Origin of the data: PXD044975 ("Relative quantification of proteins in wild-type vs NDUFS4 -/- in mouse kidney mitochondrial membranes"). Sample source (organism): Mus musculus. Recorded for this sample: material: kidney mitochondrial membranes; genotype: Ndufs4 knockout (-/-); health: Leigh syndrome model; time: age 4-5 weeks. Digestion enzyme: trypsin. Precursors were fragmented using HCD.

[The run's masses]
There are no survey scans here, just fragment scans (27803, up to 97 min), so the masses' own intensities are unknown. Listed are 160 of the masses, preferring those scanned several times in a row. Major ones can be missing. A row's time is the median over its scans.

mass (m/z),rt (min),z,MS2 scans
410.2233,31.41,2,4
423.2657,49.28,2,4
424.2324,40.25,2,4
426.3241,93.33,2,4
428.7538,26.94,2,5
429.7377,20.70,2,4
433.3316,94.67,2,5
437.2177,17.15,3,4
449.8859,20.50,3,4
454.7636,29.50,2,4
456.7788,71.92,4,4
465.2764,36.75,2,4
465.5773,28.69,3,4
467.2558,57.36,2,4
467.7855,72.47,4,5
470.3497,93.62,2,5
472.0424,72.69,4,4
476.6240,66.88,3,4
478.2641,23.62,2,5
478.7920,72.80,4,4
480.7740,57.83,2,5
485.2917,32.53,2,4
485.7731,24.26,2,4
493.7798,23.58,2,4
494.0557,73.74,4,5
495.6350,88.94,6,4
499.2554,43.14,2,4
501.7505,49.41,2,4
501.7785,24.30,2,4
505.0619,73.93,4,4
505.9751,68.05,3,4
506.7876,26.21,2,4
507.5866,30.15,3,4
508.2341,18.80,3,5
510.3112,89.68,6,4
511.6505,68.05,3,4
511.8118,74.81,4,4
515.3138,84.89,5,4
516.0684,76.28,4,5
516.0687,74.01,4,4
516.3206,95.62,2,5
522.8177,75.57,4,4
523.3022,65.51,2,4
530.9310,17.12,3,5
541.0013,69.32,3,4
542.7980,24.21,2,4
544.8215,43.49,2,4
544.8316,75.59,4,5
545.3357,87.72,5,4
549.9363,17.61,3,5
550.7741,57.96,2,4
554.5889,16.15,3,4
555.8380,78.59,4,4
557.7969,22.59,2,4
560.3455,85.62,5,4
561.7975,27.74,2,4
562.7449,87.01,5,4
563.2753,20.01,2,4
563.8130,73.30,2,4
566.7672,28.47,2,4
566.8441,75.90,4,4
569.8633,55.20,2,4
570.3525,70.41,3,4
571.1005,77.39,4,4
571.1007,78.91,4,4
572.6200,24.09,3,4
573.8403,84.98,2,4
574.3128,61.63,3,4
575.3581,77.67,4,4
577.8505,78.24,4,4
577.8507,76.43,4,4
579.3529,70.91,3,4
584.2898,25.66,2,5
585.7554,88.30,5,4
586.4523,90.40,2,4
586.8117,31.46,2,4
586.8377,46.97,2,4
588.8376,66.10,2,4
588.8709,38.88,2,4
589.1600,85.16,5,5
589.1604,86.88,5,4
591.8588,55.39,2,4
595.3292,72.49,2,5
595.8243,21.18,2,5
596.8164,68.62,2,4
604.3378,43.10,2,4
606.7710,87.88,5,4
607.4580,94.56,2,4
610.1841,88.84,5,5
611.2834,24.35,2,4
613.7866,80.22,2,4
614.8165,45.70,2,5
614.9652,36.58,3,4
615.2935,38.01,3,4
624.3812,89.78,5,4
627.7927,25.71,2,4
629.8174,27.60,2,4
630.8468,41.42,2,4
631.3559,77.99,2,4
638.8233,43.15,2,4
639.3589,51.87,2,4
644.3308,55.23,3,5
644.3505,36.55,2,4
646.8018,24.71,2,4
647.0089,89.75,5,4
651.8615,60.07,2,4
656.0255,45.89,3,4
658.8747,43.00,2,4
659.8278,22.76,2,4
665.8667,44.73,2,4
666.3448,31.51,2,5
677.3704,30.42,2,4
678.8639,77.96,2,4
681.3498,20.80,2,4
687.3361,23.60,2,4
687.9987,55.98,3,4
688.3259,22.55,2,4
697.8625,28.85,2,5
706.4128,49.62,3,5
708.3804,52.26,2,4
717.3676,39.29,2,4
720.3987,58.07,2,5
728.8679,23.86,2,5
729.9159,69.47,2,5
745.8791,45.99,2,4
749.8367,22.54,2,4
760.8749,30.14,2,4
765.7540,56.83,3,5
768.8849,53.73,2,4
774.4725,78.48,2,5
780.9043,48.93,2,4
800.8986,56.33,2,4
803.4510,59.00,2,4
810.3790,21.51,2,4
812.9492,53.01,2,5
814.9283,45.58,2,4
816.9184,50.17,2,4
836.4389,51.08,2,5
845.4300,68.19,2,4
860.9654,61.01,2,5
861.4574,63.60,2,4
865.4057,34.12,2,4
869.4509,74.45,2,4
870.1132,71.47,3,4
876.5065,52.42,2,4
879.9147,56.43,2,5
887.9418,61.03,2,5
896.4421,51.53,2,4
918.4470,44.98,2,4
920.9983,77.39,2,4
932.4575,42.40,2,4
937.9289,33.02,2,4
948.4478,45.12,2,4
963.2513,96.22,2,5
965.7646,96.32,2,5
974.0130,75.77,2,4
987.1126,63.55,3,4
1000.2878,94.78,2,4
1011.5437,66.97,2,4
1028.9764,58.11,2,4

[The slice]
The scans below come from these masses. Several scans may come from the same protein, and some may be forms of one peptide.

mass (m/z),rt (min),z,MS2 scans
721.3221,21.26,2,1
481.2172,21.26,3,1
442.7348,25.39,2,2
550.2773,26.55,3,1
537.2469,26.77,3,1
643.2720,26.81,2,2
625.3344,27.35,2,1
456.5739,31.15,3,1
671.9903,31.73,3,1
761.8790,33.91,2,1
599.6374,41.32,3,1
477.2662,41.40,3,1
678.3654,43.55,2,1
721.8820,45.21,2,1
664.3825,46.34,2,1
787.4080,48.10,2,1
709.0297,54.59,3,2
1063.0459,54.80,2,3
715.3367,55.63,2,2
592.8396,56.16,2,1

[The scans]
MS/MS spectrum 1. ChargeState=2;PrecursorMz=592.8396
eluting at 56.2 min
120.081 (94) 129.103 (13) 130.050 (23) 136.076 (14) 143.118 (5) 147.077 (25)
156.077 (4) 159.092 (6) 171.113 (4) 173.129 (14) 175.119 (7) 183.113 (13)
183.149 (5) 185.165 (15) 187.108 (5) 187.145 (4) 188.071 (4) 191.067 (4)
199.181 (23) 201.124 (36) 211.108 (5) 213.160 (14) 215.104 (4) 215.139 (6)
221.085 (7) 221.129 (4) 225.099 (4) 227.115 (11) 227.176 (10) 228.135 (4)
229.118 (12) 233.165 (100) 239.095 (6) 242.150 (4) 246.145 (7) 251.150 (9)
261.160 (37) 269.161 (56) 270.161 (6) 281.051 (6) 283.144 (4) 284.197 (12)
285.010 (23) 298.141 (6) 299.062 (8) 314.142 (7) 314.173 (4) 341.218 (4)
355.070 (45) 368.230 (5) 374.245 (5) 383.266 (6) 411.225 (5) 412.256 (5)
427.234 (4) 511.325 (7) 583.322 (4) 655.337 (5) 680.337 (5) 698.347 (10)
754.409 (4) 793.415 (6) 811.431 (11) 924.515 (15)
Fragment matches: {"F immonium": 120.081, "internal TV-CO": 173.129, "internal TV-H2O": 183.113, "internal IL-CO": 199.181, "internal TV": 201.124, "internal IL": 227.176, "internal LD": 229.118, "a2": 233.165, "y2-H2O": 251.150, "b2": 261.160, "y2": 269.161, "y3": 368.230, "b3": 374.245, "y5": 583.322, "y6-H2O": 680.337, "y6": 698.347, "y7-H2O": 793.415, "y7": 811.431, "y8": 924.515}
Sequence: FILLDNTVHL
Match probability: 99%

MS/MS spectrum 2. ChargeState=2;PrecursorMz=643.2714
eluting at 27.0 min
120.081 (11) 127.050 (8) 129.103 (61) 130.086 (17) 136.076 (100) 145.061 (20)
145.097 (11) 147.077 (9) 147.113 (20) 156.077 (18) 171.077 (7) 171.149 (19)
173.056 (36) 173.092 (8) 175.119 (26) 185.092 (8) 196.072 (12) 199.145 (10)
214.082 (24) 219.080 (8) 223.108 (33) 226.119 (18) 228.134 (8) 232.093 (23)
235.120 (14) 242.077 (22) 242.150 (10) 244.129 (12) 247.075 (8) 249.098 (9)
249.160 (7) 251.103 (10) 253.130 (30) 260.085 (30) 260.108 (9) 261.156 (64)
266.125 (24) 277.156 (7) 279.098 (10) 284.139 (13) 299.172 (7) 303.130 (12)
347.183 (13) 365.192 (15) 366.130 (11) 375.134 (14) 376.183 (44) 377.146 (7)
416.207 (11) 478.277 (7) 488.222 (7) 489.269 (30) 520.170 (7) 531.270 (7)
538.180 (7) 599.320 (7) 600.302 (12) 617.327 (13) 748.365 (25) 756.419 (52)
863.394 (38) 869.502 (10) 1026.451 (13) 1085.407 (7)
Fragment matches: {"y1-H2O": 129.103, "y1-NH3": 130.086, "Y immonium": 136.076, "a2": 145.061, "y1": 147.113, "b2": 173.056, "internal DM-CO": 219.080, "internal SY-CO": 223.108, "a3": 232.093, "b3-H2O": 242.077, "internal QI": 242.150, "y2-NH3": 244.129, "internal DM": 247.075, "internal SY": 251.103, "b3": 260.085, "internal MQ": 260.108, "y2": 261.156, "internal YD": 279.098, "internal SYD": 366.130, "internal DMQ": 375.134, "y3": 376.183, "internal DMQI": 488.222, "y4": 489.269, "b5-H2O": 520.170, "b5": 538.180, "y5-H2O": 599.320, "y5-NH3": 600.302, "y5": 617.327, "y6": 748.365, "y7": 863.394, "y8": 1026.451}
Sequence: DGSYDMQIDNK
Match probability: 99%

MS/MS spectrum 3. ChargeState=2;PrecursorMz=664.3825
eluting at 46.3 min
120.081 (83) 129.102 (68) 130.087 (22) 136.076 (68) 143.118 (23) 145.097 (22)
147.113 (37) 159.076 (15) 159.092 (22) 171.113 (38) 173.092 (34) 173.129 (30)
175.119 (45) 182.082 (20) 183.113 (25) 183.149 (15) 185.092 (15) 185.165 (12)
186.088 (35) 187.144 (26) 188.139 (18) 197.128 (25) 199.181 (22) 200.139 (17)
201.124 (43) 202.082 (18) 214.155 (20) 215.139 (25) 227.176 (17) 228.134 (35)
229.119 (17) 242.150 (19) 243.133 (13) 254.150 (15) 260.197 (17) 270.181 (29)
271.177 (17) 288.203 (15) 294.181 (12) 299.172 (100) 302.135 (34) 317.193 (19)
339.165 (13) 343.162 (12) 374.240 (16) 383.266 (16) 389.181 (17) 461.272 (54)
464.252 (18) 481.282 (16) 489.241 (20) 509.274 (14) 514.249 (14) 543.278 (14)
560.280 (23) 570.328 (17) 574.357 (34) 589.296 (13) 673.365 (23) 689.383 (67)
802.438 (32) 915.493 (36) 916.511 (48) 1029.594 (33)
Fragment matches: {"y1-H2O": 129.102, "y1-NH3": 130.087, "a2": 143.118, "y1": 147.113, "b2": 171.113, "y2": 260.197, "a3": 271.177, "b3": 299.172, "internal NID": 343.162, "y3": 374.240, "y4": 461.272, "b5-NH3": 509.274, "y10-H2O++": 570.328, "y5": 574.357, "y6": 689.383, "y8": 916.511, "y9": 1029.594}
Sequence: LGQLNIDISNIK
Match probability: 99%

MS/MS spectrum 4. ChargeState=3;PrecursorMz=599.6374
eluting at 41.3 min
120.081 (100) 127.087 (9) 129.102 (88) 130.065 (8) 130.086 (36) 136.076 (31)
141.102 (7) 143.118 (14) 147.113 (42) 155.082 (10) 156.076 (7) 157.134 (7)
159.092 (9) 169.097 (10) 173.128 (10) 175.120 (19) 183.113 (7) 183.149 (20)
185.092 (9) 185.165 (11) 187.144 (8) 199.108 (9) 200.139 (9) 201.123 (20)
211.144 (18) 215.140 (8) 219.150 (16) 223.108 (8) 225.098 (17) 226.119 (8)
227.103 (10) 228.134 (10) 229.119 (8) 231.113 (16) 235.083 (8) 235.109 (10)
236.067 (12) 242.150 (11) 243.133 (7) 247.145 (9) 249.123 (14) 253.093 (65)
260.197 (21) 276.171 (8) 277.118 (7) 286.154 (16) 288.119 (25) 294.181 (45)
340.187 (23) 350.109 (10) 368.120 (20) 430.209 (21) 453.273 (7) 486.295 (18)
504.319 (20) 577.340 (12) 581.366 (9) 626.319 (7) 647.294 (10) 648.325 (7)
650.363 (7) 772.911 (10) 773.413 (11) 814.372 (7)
Fragment matches: {"F immonium": 120.081, "y1-H2O": 129.102, "y1-NH3": 130.086, "y1": 147.113, "a2": 225.098, "b2-H2O": 235.083, "b2": 253.093, "y2-H2O": 276.171, "y2": 294.181, "internal EPL": 340.187, "b3-H2O": 350.109, "b3": 368.120, "y4": 504.319, "y10++": 577.340, "b11++": 647.294, "internal PLRPGE": 650.363, "y13++": 772.911, "y13++ 13C": 773.413}
Sequence: DHDFEPLRPGEPIFK
Match probability: 90%

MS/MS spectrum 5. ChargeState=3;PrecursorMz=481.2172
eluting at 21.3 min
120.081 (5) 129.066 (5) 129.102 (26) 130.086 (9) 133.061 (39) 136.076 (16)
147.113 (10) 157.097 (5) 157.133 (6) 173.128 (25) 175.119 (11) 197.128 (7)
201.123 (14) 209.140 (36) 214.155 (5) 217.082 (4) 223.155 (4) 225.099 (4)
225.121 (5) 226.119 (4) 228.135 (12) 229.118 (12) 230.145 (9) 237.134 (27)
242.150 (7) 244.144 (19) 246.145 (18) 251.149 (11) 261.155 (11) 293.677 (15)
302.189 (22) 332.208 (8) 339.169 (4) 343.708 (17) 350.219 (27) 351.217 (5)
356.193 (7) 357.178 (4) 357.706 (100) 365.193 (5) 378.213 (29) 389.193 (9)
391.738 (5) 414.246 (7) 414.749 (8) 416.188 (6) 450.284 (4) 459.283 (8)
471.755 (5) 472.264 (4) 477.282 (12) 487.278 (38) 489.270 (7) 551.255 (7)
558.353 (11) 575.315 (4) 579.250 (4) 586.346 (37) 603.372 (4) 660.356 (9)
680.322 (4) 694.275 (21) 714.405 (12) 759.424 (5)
Compared with scan 2, this peptide measures about 156.10 Da heavier. The peaks in common include scan 2's y1, y2 and y4. Shifted by that mass: that scan's b3 to 416.188 (b4 here), b5 to 694.275 (b6 here).
Fragment matches: {"y1-H2O": 129.102, "y1-NH3": 130.086, "Y immonium": 136.076, "y1": 147.113, "y2": 261.155, "b4": 416.188, "y4": 489.270, "a5": 551.255, "b5": 579.250, "b6": 694.275}
Sequence: RDGSYDMQIDNK
Match probability: 80%

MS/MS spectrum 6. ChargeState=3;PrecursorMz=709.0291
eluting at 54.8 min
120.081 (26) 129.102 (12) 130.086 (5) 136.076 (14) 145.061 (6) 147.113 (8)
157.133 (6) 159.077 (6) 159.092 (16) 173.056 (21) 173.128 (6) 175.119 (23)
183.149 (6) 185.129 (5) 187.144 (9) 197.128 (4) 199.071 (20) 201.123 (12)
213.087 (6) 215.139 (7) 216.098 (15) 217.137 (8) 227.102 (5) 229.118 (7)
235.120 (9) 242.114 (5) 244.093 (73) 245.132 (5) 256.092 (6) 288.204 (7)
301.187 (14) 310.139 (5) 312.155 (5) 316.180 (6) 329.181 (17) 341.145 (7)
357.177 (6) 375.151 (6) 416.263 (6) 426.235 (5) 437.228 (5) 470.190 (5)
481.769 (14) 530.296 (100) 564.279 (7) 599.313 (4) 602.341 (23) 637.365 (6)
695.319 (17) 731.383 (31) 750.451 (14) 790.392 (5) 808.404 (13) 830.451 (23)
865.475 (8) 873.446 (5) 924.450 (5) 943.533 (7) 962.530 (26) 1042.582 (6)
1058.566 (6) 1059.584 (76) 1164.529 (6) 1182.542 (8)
Fragment matches: {"W immonium": 159.092, "y1": 175.119, "b2": 235.120, "y2": 288.204, "b3-H2O": 316.180, "internal TGTD": 375.151, "y3": 416.263, "b5": 564.279, "y4": 602.341, "b6": 695.319, "y5": 731.383, "b7-H2O": 790.392, "b7": 808.404, "y6": 830.451, "y7": 943.533, "y8": 1058.566, "b11-H2O": 1164.529, "b11": 1182.542}
Sequence: HPVTEMITGTDLVEWQLR
Match probability: 99%

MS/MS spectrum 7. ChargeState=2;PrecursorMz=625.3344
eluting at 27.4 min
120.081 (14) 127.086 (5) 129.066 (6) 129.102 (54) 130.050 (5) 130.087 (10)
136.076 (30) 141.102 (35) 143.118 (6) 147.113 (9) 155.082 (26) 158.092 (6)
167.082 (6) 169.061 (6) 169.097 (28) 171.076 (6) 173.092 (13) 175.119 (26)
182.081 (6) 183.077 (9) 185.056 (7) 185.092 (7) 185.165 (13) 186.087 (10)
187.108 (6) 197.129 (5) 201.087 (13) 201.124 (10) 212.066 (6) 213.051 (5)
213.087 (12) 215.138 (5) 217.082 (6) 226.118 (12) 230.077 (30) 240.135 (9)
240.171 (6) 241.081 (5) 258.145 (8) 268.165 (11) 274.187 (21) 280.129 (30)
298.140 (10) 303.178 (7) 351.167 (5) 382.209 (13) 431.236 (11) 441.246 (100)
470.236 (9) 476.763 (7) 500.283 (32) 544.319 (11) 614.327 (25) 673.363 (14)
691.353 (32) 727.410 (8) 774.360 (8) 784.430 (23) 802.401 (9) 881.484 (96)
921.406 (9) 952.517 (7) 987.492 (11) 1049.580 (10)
Fragment matches: {"internal PG-CO": 127.086, "internal AP-CO": 141.102, "internal PG": 155.082, "y1-NH3": 158.092, "internal AP": 169.097, "a2": 173.092, "y1": 175.119, "b2-H2O": 183.077, "b2": 201.087, "internal APG": 226.118, "internal APA": 240.135, "internal PGI": 268.165, "y2": 274.187, "b3-H2O": 280.129, "b3": 298.140, "b4-H2O": 351.167, "internal PGIN": 382.209, "y8++": 441.246, "y9++": 476.763, "y4": 500.283, "y5": 614.327, "y6": 727.410, "y7": 784.430, "y8": 881.484, "y9": 952.517, "y10": 1049.580}
Sequence: EAPAPGINPEVR
Match probability: 90%

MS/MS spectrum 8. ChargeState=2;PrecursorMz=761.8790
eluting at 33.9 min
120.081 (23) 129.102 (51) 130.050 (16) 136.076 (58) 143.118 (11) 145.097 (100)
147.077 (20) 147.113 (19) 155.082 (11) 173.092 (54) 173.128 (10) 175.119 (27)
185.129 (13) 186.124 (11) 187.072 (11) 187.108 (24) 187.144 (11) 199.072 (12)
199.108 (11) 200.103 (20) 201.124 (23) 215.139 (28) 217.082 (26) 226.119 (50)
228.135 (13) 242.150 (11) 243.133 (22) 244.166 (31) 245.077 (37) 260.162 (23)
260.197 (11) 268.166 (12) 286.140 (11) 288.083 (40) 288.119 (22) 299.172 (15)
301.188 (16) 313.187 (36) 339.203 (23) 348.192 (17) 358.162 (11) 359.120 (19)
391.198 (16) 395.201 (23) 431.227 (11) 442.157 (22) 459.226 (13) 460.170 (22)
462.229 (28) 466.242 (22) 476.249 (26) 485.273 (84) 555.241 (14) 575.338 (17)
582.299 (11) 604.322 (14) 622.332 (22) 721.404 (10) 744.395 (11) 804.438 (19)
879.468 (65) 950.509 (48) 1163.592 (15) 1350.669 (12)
Fragment matches: {"y1-NH3": 130.050, "a2": 145.097, "y1": 147.077, "b2-H2O": 155.082, "b2": 173.092, "y2-H2O": 242.150, "y2-NH3": 243.133, "y2": 260.162, "internal GDL": 286.140, "internal DGD": 288.083, "b3": 288.119, "internal PQL": 339.203, "internal ADGD": 359.120, "b5-H2O": 442.157, "b5": 460.170, "y4": 485.273, "b6-H2O": 555.241, "y5": 622.332, "y6": 721.404, "y7-H2O": 804.438, "y8": 879.468, "y9": 950.509, "y13": 1350.669}
Sequence: TADGDLAGTVHPQLQ
Match probability: 99%

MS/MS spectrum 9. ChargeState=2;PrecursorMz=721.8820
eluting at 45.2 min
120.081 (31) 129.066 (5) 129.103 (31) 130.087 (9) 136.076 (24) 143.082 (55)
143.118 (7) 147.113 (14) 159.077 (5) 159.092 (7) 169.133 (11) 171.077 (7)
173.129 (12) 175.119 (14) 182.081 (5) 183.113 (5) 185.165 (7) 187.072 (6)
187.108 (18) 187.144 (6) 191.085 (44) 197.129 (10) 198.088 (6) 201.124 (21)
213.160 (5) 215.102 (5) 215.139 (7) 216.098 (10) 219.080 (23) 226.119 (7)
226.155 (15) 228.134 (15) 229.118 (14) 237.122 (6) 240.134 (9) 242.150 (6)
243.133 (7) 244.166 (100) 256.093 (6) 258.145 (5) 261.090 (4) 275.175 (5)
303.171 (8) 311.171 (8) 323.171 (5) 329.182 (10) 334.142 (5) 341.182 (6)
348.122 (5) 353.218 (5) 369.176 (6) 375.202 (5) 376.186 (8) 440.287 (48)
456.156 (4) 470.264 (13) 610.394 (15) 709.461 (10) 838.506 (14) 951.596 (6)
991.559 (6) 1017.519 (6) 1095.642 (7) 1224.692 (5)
Fragment matches: {"y1-H2O": 129.103, "y1-NH3": 130.087, "y1": 147.113, "a2": 191.085, "b2": 219.080, "y2-H2O": 226.155, "internal GSI-H2O": 240.134, "y2": 244.166, "internal GSI": 258.145, "b3": 348.122, "y4": 440.287, "y6": 610.394, "y7": 709.461, "y8": 838.506, "y9": 951.596, "y11": 1095.642, "y12": 1224.692}
Sequence: SMEGSIEVGIPVPK
Match probability: 99%

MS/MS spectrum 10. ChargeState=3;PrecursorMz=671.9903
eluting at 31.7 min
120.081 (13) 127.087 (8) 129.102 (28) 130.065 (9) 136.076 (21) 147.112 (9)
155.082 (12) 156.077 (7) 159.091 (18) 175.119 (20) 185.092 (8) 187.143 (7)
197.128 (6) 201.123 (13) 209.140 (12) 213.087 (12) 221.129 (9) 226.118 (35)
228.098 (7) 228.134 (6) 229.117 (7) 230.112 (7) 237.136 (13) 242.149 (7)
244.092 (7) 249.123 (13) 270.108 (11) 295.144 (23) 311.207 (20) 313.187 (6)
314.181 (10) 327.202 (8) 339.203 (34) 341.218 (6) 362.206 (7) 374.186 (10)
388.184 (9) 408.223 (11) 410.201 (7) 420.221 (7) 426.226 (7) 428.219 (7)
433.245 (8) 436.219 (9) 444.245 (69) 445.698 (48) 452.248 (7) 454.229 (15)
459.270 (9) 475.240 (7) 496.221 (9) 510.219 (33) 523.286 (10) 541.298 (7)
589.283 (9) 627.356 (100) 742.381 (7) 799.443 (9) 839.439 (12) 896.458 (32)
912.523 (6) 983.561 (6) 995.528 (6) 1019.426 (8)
Fragment matches: {"internal GP-CO": 127.087, "internal GP": 155.082, "W immonium": 159.091, "y1": 175.119, "internal PD-CO": 185.092, "internal VT": 201.123, "a2": 209.140, "internal PD": 213.087, "b4-H2O++": 229.117, "b2": 237.136, "internal QL": 242.149, "internal GPD": 270.108, "b5++": 295.144, "y5++": 314.181, "b6++": 388.184, "y7++": 420.221, "b7++": 445.698, "b4": 475.240, "b8++": 510.219, "b5": 589.283, "y5": 627.356, "y6": 742.381, "y7": 839.439, "y8": 896.458, "y9": 995.528, "b8": 1019.426}
Sequence: HVTHNWDEVGPDPNQLR
Match probability: 99%

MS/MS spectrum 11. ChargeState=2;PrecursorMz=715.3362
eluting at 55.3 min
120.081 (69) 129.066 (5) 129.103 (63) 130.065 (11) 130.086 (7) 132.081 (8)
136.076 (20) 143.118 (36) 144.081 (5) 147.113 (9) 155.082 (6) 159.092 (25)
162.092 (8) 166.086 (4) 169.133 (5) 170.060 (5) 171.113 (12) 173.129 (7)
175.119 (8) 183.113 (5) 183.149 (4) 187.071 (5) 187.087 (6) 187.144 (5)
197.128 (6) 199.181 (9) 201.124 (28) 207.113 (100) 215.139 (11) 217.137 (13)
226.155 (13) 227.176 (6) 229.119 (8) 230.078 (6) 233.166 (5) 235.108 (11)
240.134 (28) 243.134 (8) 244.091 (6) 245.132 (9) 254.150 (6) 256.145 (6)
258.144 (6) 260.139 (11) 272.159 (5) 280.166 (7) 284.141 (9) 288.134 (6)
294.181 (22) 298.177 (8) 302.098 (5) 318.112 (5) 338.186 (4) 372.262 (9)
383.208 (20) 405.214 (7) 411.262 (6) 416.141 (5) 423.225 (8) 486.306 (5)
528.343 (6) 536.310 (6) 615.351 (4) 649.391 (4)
Fragment matches: {"F immonium": 120.081, "y1": 166.086, "a2": 207.113, "b2": 235.108, "y2": 294.181, "internal DDA": 302.098, "internal DAM": 318.112, "y3-H2O": 405.214, "internal NDDA": 416.141, "y3": 423.225, "y4": 536.310, "y5": 649.391}
Sequence: SFNDDAMLIEKF
Match probability: 85%

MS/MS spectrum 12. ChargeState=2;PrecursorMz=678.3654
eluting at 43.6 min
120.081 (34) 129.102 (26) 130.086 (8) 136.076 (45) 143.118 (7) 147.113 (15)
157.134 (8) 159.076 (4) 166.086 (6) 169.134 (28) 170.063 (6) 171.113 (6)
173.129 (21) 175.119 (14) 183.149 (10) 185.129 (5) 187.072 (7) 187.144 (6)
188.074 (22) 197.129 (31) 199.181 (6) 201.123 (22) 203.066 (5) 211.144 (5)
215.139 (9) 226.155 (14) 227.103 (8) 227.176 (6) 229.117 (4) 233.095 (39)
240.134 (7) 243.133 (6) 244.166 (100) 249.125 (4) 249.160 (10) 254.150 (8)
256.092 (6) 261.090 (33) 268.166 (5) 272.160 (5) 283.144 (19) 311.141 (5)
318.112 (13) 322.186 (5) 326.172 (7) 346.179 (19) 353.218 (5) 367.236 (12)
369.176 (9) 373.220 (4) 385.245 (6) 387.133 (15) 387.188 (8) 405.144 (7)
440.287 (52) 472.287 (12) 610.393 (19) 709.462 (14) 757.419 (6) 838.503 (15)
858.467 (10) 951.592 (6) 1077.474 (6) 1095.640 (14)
Compared with scan 9, the neutral mass is about 87.03 Da lighter. Recurring here: scan 9's y1, y2, y4, y6, y7, y8, y9 and y11. Moved by the same mass: scan 9's b3 to 261.090 (b2 here).
Fragment matches: {"y1-H2O": 129.102, "y1-NH3": 130.086, "y1": 147.113, "y2-H2O": 226.155, "a2": 233.095, "y2": 244.166, "b2": 261.090, "internal GIP": 268.166, "b3": 318.112, "internal VGIP": 367.236, "b4-H2O": 387.133, "internal EGSI": 387.188, "b4": 405.144, "y4": 440.287, "y6": 610.393, "y7": 709.462, "y8": 838.503, "y9": 951.592, "y11": 1095.640}
Sequence: MEGSIEVGIPVPK
Match probability: 99%

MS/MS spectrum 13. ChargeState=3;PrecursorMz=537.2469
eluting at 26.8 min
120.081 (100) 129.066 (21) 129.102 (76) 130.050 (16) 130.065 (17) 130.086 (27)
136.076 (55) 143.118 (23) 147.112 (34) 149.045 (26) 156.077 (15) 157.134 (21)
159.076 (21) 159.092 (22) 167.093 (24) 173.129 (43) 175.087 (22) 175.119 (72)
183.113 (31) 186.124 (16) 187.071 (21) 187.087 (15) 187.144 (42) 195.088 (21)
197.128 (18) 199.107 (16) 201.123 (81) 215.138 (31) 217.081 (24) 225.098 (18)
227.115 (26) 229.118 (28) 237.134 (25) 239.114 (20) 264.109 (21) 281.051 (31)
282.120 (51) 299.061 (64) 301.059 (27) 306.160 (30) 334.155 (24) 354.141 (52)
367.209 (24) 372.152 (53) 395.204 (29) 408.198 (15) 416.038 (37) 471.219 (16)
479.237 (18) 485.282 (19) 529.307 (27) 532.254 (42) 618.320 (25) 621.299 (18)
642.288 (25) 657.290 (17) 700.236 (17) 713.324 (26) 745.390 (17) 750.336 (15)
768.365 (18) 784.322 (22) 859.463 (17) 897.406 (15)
Fragment matches: {"F immonium": 120.081, "a2": 173.129, "b2-H2O": 183.113, "b2": 201.123, "y2-H2O": 217.081, "internal SGH-H2O": 264.109, "internal SGH": 282.120, "y3-H2O": 354.141, "a4": 367.209, "y3": 372.152, "b4": 395.204, "internal GNVH": 408.198, "y4": 471.219, "b6": 621.299, "y6": 642.288, "y7": 713.324, "b7": 768.365, "b8": 897.406}
Sequence: LSGHPEFEAGNVHTD
Match probability: 99%

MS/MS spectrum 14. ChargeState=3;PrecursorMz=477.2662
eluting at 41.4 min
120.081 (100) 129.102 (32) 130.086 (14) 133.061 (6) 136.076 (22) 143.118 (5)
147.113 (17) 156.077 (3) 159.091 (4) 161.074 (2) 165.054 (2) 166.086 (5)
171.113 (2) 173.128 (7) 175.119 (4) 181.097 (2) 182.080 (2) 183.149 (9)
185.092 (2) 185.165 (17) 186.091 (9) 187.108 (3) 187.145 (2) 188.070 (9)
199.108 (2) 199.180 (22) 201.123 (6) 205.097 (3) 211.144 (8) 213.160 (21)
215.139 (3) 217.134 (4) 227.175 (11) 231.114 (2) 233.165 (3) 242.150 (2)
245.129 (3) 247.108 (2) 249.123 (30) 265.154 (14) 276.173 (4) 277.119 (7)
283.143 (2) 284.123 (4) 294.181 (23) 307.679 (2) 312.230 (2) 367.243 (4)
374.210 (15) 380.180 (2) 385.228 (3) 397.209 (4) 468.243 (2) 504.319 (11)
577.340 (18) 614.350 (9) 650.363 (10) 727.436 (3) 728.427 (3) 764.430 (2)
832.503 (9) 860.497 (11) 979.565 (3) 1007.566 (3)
Relative to scan 4, the neutral mass is about 367.11 Da lighter. The peaks in common include scan 4's y1, y2, y4 and y10++.
Fragment matches: {"F immonium": 120.081, "y1-H2O": 129.102, "y1-NH3": 130.086, "y1": 147.113, "a2": 249.123, "y2-H2O": 276.173, "b2": 277.119, "internal PGE": 284.123, "y2": 294.181, "internal PLR": 367.243, "y10+++": 385.228, "internal GEPI": 397.209, "y4": 504.319, "y10++": 577.340, "internal PLRPGE": 650.363}
Sequence: FEPLRPGEPIFK
Match probability: 75%

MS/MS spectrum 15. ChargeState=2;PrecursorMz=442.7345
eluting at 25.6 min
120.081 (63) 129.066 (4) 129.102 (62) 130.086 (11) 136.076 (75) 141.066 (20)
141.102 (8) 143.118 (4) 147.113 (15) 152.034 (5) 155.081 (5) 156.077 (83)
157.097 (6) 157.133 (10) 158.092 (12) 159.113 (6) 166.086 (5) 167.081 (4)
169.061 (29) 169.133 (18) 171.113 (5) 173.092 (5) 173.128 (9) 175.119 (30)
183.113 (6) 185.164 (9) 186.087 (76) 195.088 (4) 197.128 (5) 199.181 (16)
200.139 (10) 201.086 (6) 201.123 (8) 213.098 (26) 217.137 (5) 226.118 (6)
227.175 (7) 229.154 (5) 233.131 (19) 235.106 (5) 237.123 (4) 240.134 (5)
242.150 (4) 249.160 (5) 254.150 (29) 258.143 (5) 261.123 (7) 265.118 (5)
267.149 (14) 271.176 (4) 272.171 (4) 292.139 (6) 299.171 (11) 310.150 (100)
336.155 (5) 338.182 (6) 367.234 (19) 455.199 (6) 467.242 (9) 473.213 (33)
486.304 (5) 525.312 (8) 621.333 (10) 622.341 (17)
Fragment matches: {"Y immonium": 136.076, "internal PG": 155.081, "y1": 156.077, "a2": 158.092, "b2-NH3": 169.061, "b2": 186.087, "y2-H2O": 195.088, "internal II-CO": 199.181, "y2": 213.098, "internal II": 227.175, "internal YP": 261.123, "a3": 271.176, "y3-H2O": 292.139, "b3": 299.171, "y3": 310.150, "y4": 473.213}
Sequence: ANIIYPGH
Match probability: 99%

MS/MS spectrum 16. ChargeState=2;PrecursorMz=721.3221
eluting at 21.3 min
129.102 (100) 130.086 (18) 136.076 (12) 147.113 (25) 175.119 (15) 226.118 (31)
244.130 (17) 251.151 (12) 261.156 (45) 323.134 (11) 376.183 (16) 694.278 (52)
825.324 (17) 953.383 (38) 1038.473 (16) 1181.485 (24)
Compared with scan 2, this peptide measures about 156.10 Da heavier. Recurring here: scan 2's y1, y2 and y3. Moved by the same mass: scan 2's b5 to 694.278 (b6 here).
Fragment matches: {"y1-H2O": 129.102, "y1-NH3": 130.086, "Y immonium": 136.076, "y1": 147.113, "y2-NH3": 244.130, "y2": 261.156, "y3": 376.183, "b6": 694.278, "b7": 825.324, "b8": 953.383, "b10": 1181.485}
Sequence: RDGSYDMQIDNK
Match probability: 99%

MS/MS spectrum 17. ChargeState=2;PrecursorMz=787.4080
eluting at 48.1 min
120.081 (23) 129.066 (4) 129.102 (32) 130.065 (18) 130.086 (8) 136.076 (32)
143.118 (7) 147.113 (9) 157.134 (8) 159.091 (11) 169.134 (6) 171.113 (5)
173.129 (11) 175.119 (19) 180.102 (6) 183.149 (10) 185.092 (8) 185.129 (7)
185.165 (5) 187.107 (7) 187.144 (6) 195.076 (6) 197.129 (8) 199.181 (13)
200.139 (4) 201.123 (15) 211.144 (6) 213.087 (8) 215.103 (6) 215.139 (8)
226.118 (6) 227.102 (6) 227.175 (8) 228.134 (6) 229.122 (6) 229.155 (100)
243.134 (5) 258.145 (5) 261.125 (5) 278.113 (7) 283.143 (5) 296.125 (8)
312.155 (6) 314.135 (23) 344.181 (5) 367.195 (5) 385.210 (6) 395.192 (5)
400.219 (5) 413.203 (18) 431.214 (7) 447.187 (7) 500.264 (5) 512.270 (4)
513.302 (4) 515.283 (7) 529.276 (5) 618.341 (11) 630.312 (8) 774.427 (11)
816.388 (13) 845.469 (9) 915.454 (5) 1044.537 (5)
Fragment matches: {"W immonium": 159.091, "y2-H2O": 211.144, "b2-H2O": 213.087, "y2": 229.155, "internal VTG": 258.145, "b3-H2O": 314.135, "b4-H2O": 413.203, "b4": 431.214, "b5-H2O": 512.270, "internal VWDK": 529.276, "y9": 1044.537}
Sequence: ETTVVWDKVTGEPL
Match probability: 60%

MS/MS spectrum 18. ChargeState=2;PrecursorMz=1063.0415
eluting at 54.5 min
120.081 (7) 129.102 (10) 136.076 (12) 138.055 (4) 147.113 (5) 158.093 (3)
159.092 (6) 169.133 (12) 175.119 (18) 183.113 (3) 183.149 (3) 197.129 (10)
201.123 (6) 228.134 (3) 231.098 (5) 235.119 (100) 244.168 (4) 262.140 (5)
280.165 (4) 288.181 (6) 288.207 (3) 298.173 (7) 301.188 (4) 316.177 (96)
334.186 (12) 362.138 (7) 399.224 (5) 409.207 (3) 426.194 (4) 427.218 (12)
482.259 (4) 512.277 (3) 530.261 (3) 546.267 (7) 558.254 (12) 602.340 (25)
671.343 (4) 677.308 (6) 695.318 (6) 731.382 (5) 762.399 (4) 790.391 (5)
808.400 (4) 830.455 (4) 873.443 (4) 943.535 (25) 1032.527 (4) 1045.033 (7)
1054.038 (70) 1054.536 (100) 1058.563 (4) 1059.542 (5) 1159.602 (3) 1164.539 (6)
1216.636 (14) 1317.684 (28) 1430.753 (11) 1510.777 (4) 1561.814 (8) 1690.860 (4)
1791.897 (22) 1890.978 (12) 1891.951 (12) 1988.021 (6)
Same neutral mass as scan 6, in a different charge state and at about the same time. The peaks in common include that scan's b7, y1, y2, y4, y5, y6, y7 and y8.
Fragment matches: {"y1-NH3": 158.093, "W immonium": 159.092, "internal PV-CO": 169.133, "y1": 175.119, "internal VT-H2O": 183.113, "internal PV": 197.129, "internal VT": 201.123, "internal TE": 231.098, "b2": 235.119, "internal PVT-H2O": 280.165, "y2": 288.207, "internal PVT": 298.173, "b3-H2O": 316.177, "b3": 334.186, "internal TEM": 362.138, "internal PVTE": 427.218, "b5-H2O": 546.267, "y4": 602.340, "internal PVTEMI": 671.343, "b6-H2O": 677.308, "b6": 695.318, "y5": 731.382, "b7-H2O": 790.391, "b7": 808.400, "y6": 830.455, "y7": 943.535, "precursor-H2O++": 1054.038, "precursor-NH3++": 1054.536, "y8": 1058.563, "y9": 1159.602, "b11-H2O": 1164.539, "y10": 1216.636, "y11": 1317.684, "y12": 1430.753, "y13": 1561.814, "y14": 1690.860, "y15": 1791.897, "y16": 1890.978, "y17": 1988.021}
Sequence: HPVTEMITGTDLVEWQLR
Match probability: 99%

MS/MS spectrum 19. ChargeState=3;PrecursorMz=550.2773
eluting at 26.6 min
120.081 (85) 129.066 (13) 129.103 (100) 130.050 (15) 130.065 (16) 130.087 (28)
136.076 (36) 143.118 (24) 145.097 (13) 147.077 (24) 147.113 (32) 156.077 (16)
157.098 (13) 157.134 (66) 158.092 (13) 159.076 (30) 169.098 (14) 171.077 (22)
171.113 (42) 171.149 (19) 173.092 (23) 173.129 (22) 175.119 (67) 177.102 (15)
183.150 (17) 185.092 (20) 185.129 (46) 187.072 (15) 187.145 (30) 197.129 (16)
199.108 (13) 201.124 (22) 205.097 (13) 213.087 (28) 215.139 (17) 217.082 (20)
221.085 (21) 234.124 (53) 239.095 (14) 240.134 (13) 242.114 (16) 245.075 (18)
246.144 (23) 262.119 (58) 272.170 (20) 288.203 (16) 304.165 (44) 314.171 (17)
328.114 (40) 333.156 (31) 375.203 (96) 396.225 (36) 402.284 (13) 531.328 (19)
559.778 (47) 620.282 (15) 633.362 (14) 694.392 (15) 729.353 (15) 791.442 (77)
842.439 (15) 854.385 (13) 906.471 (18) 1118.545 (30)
Fragment matches: {"Y immonium": 136.076, "a2": 143.118, "y1-NH3": 158.092, "b2": 171.113, "y1": 175.119, "b3-H2O": 240.134, "internal PDD": 328.114, "y6++": 396.225, "y3": 402.284, "y4": 531.328, "y9++": 559.778, "y5": 694.392, "y6": 791.442, "y7": 906.471, "y9": 1118.545}
Sequence: LGSTATPDDPYEVKR
Match probability: 99%

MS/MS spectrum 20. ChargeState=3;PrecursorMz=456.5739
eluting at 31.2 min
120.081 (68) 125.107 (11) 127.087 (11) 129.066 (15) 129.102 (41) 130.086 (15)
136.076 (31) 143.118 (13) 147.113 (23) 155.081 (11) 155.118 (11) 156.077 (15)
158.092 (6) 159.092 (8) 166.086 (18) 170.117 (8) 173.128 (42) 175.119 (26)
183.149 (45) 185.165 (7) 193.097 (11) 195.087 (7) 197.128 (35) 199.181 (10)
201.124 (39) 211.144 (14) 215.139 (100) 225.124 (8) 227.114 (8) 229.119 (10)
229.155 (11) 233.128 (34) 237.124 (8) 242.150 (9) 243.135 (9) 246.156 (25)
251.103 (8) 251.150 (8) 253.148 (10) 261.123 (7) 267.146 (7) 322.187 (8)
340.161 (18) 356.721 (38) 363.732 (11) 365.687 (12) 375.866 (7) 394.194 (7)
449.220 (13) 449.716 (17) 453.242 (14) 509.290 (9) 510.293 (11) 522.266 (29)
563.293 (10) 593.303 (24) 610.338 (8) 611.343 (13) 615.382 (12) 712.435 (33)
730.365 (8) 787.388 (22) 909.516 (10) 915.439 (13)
Fragment matches: {"F immonium": 120.081, "y1-NH3": 158.092, "y1": 175.119, "a2": 215.139, "b2-H2O": 225.124, "b2": 243.135, "y2": 246.156, "y6++": 365.687, "y10+++": 375.866, "y7++": 394.194, "y8-H2O++": 449.220, "y8-NH3++": 449.716, "y4": 522.266, "y10++": 563.293, "y5": 593.303, "y6": 730.365, "y7": 787.388, "y8": 915.439}
Sequence: EIPLQGHAFEAR
Match probability: 99%

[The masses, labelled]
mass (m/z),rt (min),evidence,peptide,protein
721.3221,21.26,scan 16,RDGSYDMQIDNK,Mccc1
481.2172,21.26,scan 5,RDGSYDMQIDNK (uncertain),"Mccc1, if the peptide is right"
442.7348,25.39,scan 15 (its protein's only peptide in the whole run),ANIIYPGH,Lactb2 (rests on one peptide)
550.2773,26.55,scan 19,LGSTATPDDPYEVKR,Acy3
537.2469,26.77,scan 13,LSGHPEFEAGNVHTD,Mccc1
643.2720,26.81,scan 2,DGSYDMQIDNK,Mccc1
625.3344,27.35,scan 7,EAPAPGINPEVR,Mccc1
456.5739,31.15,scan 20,EIPLQGHAFEAR,Mccc1
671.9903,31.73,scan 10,HVTHNWDEVGPDPNQLR,Hgd
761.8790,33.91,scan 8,TADGDLAGTVHPQLQ,Acy3
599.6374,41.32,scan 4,DHDFEPLRPGEPIFK,Acy3
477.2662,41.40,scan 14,FEPLRPGEPIFK (uncertain),"Acy3, if the peptide is right"
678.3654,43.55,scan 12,MEGSIEVGIPVPK,Mccc1
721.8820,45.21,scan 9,SMEGSIEVGIPVPK,Mccc1
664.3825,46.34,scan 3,LGQLNIDISNIK,Gk
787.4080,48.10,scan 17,ETTVVWDKVTGEPL (uncertain),"Gk, if the peptide is right"
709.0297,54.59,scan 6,HPVTEMITGTDLVEWQLR,Mccc1
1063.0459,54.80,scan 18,HPVTEMITGTDLVEWQLR,Mccc1
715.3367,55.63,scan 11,SFNDDAMLIEKF,Mccc1
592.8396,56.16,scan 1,FILLDNTVHL,Mccc1

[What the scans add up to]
- Scans 1, 2, 6, 7, 9, 11, 12, 13, 16, 18 and 20: 10 peptides of Methylcrotonoyl-CoA carboxylase subunit alpha, mitochondrial (Mccc1, Q99MR8). These scans cover residues 234-245, 284-295, 340-357, 370-381, 469-483, 566-577, 607-616 and 618-631 of its 717 residues. Scan 5 may belong here too.
- Scans 4, 8 and 19: 3 peptides of N-acyl-aromatic-L-amino acid amidohydrolase (carboxylate-forming) (Acy3, Q91XE4). These scans cover residues 78-92 and 233-262 of its 318 residues. Scan 14 may belong here too.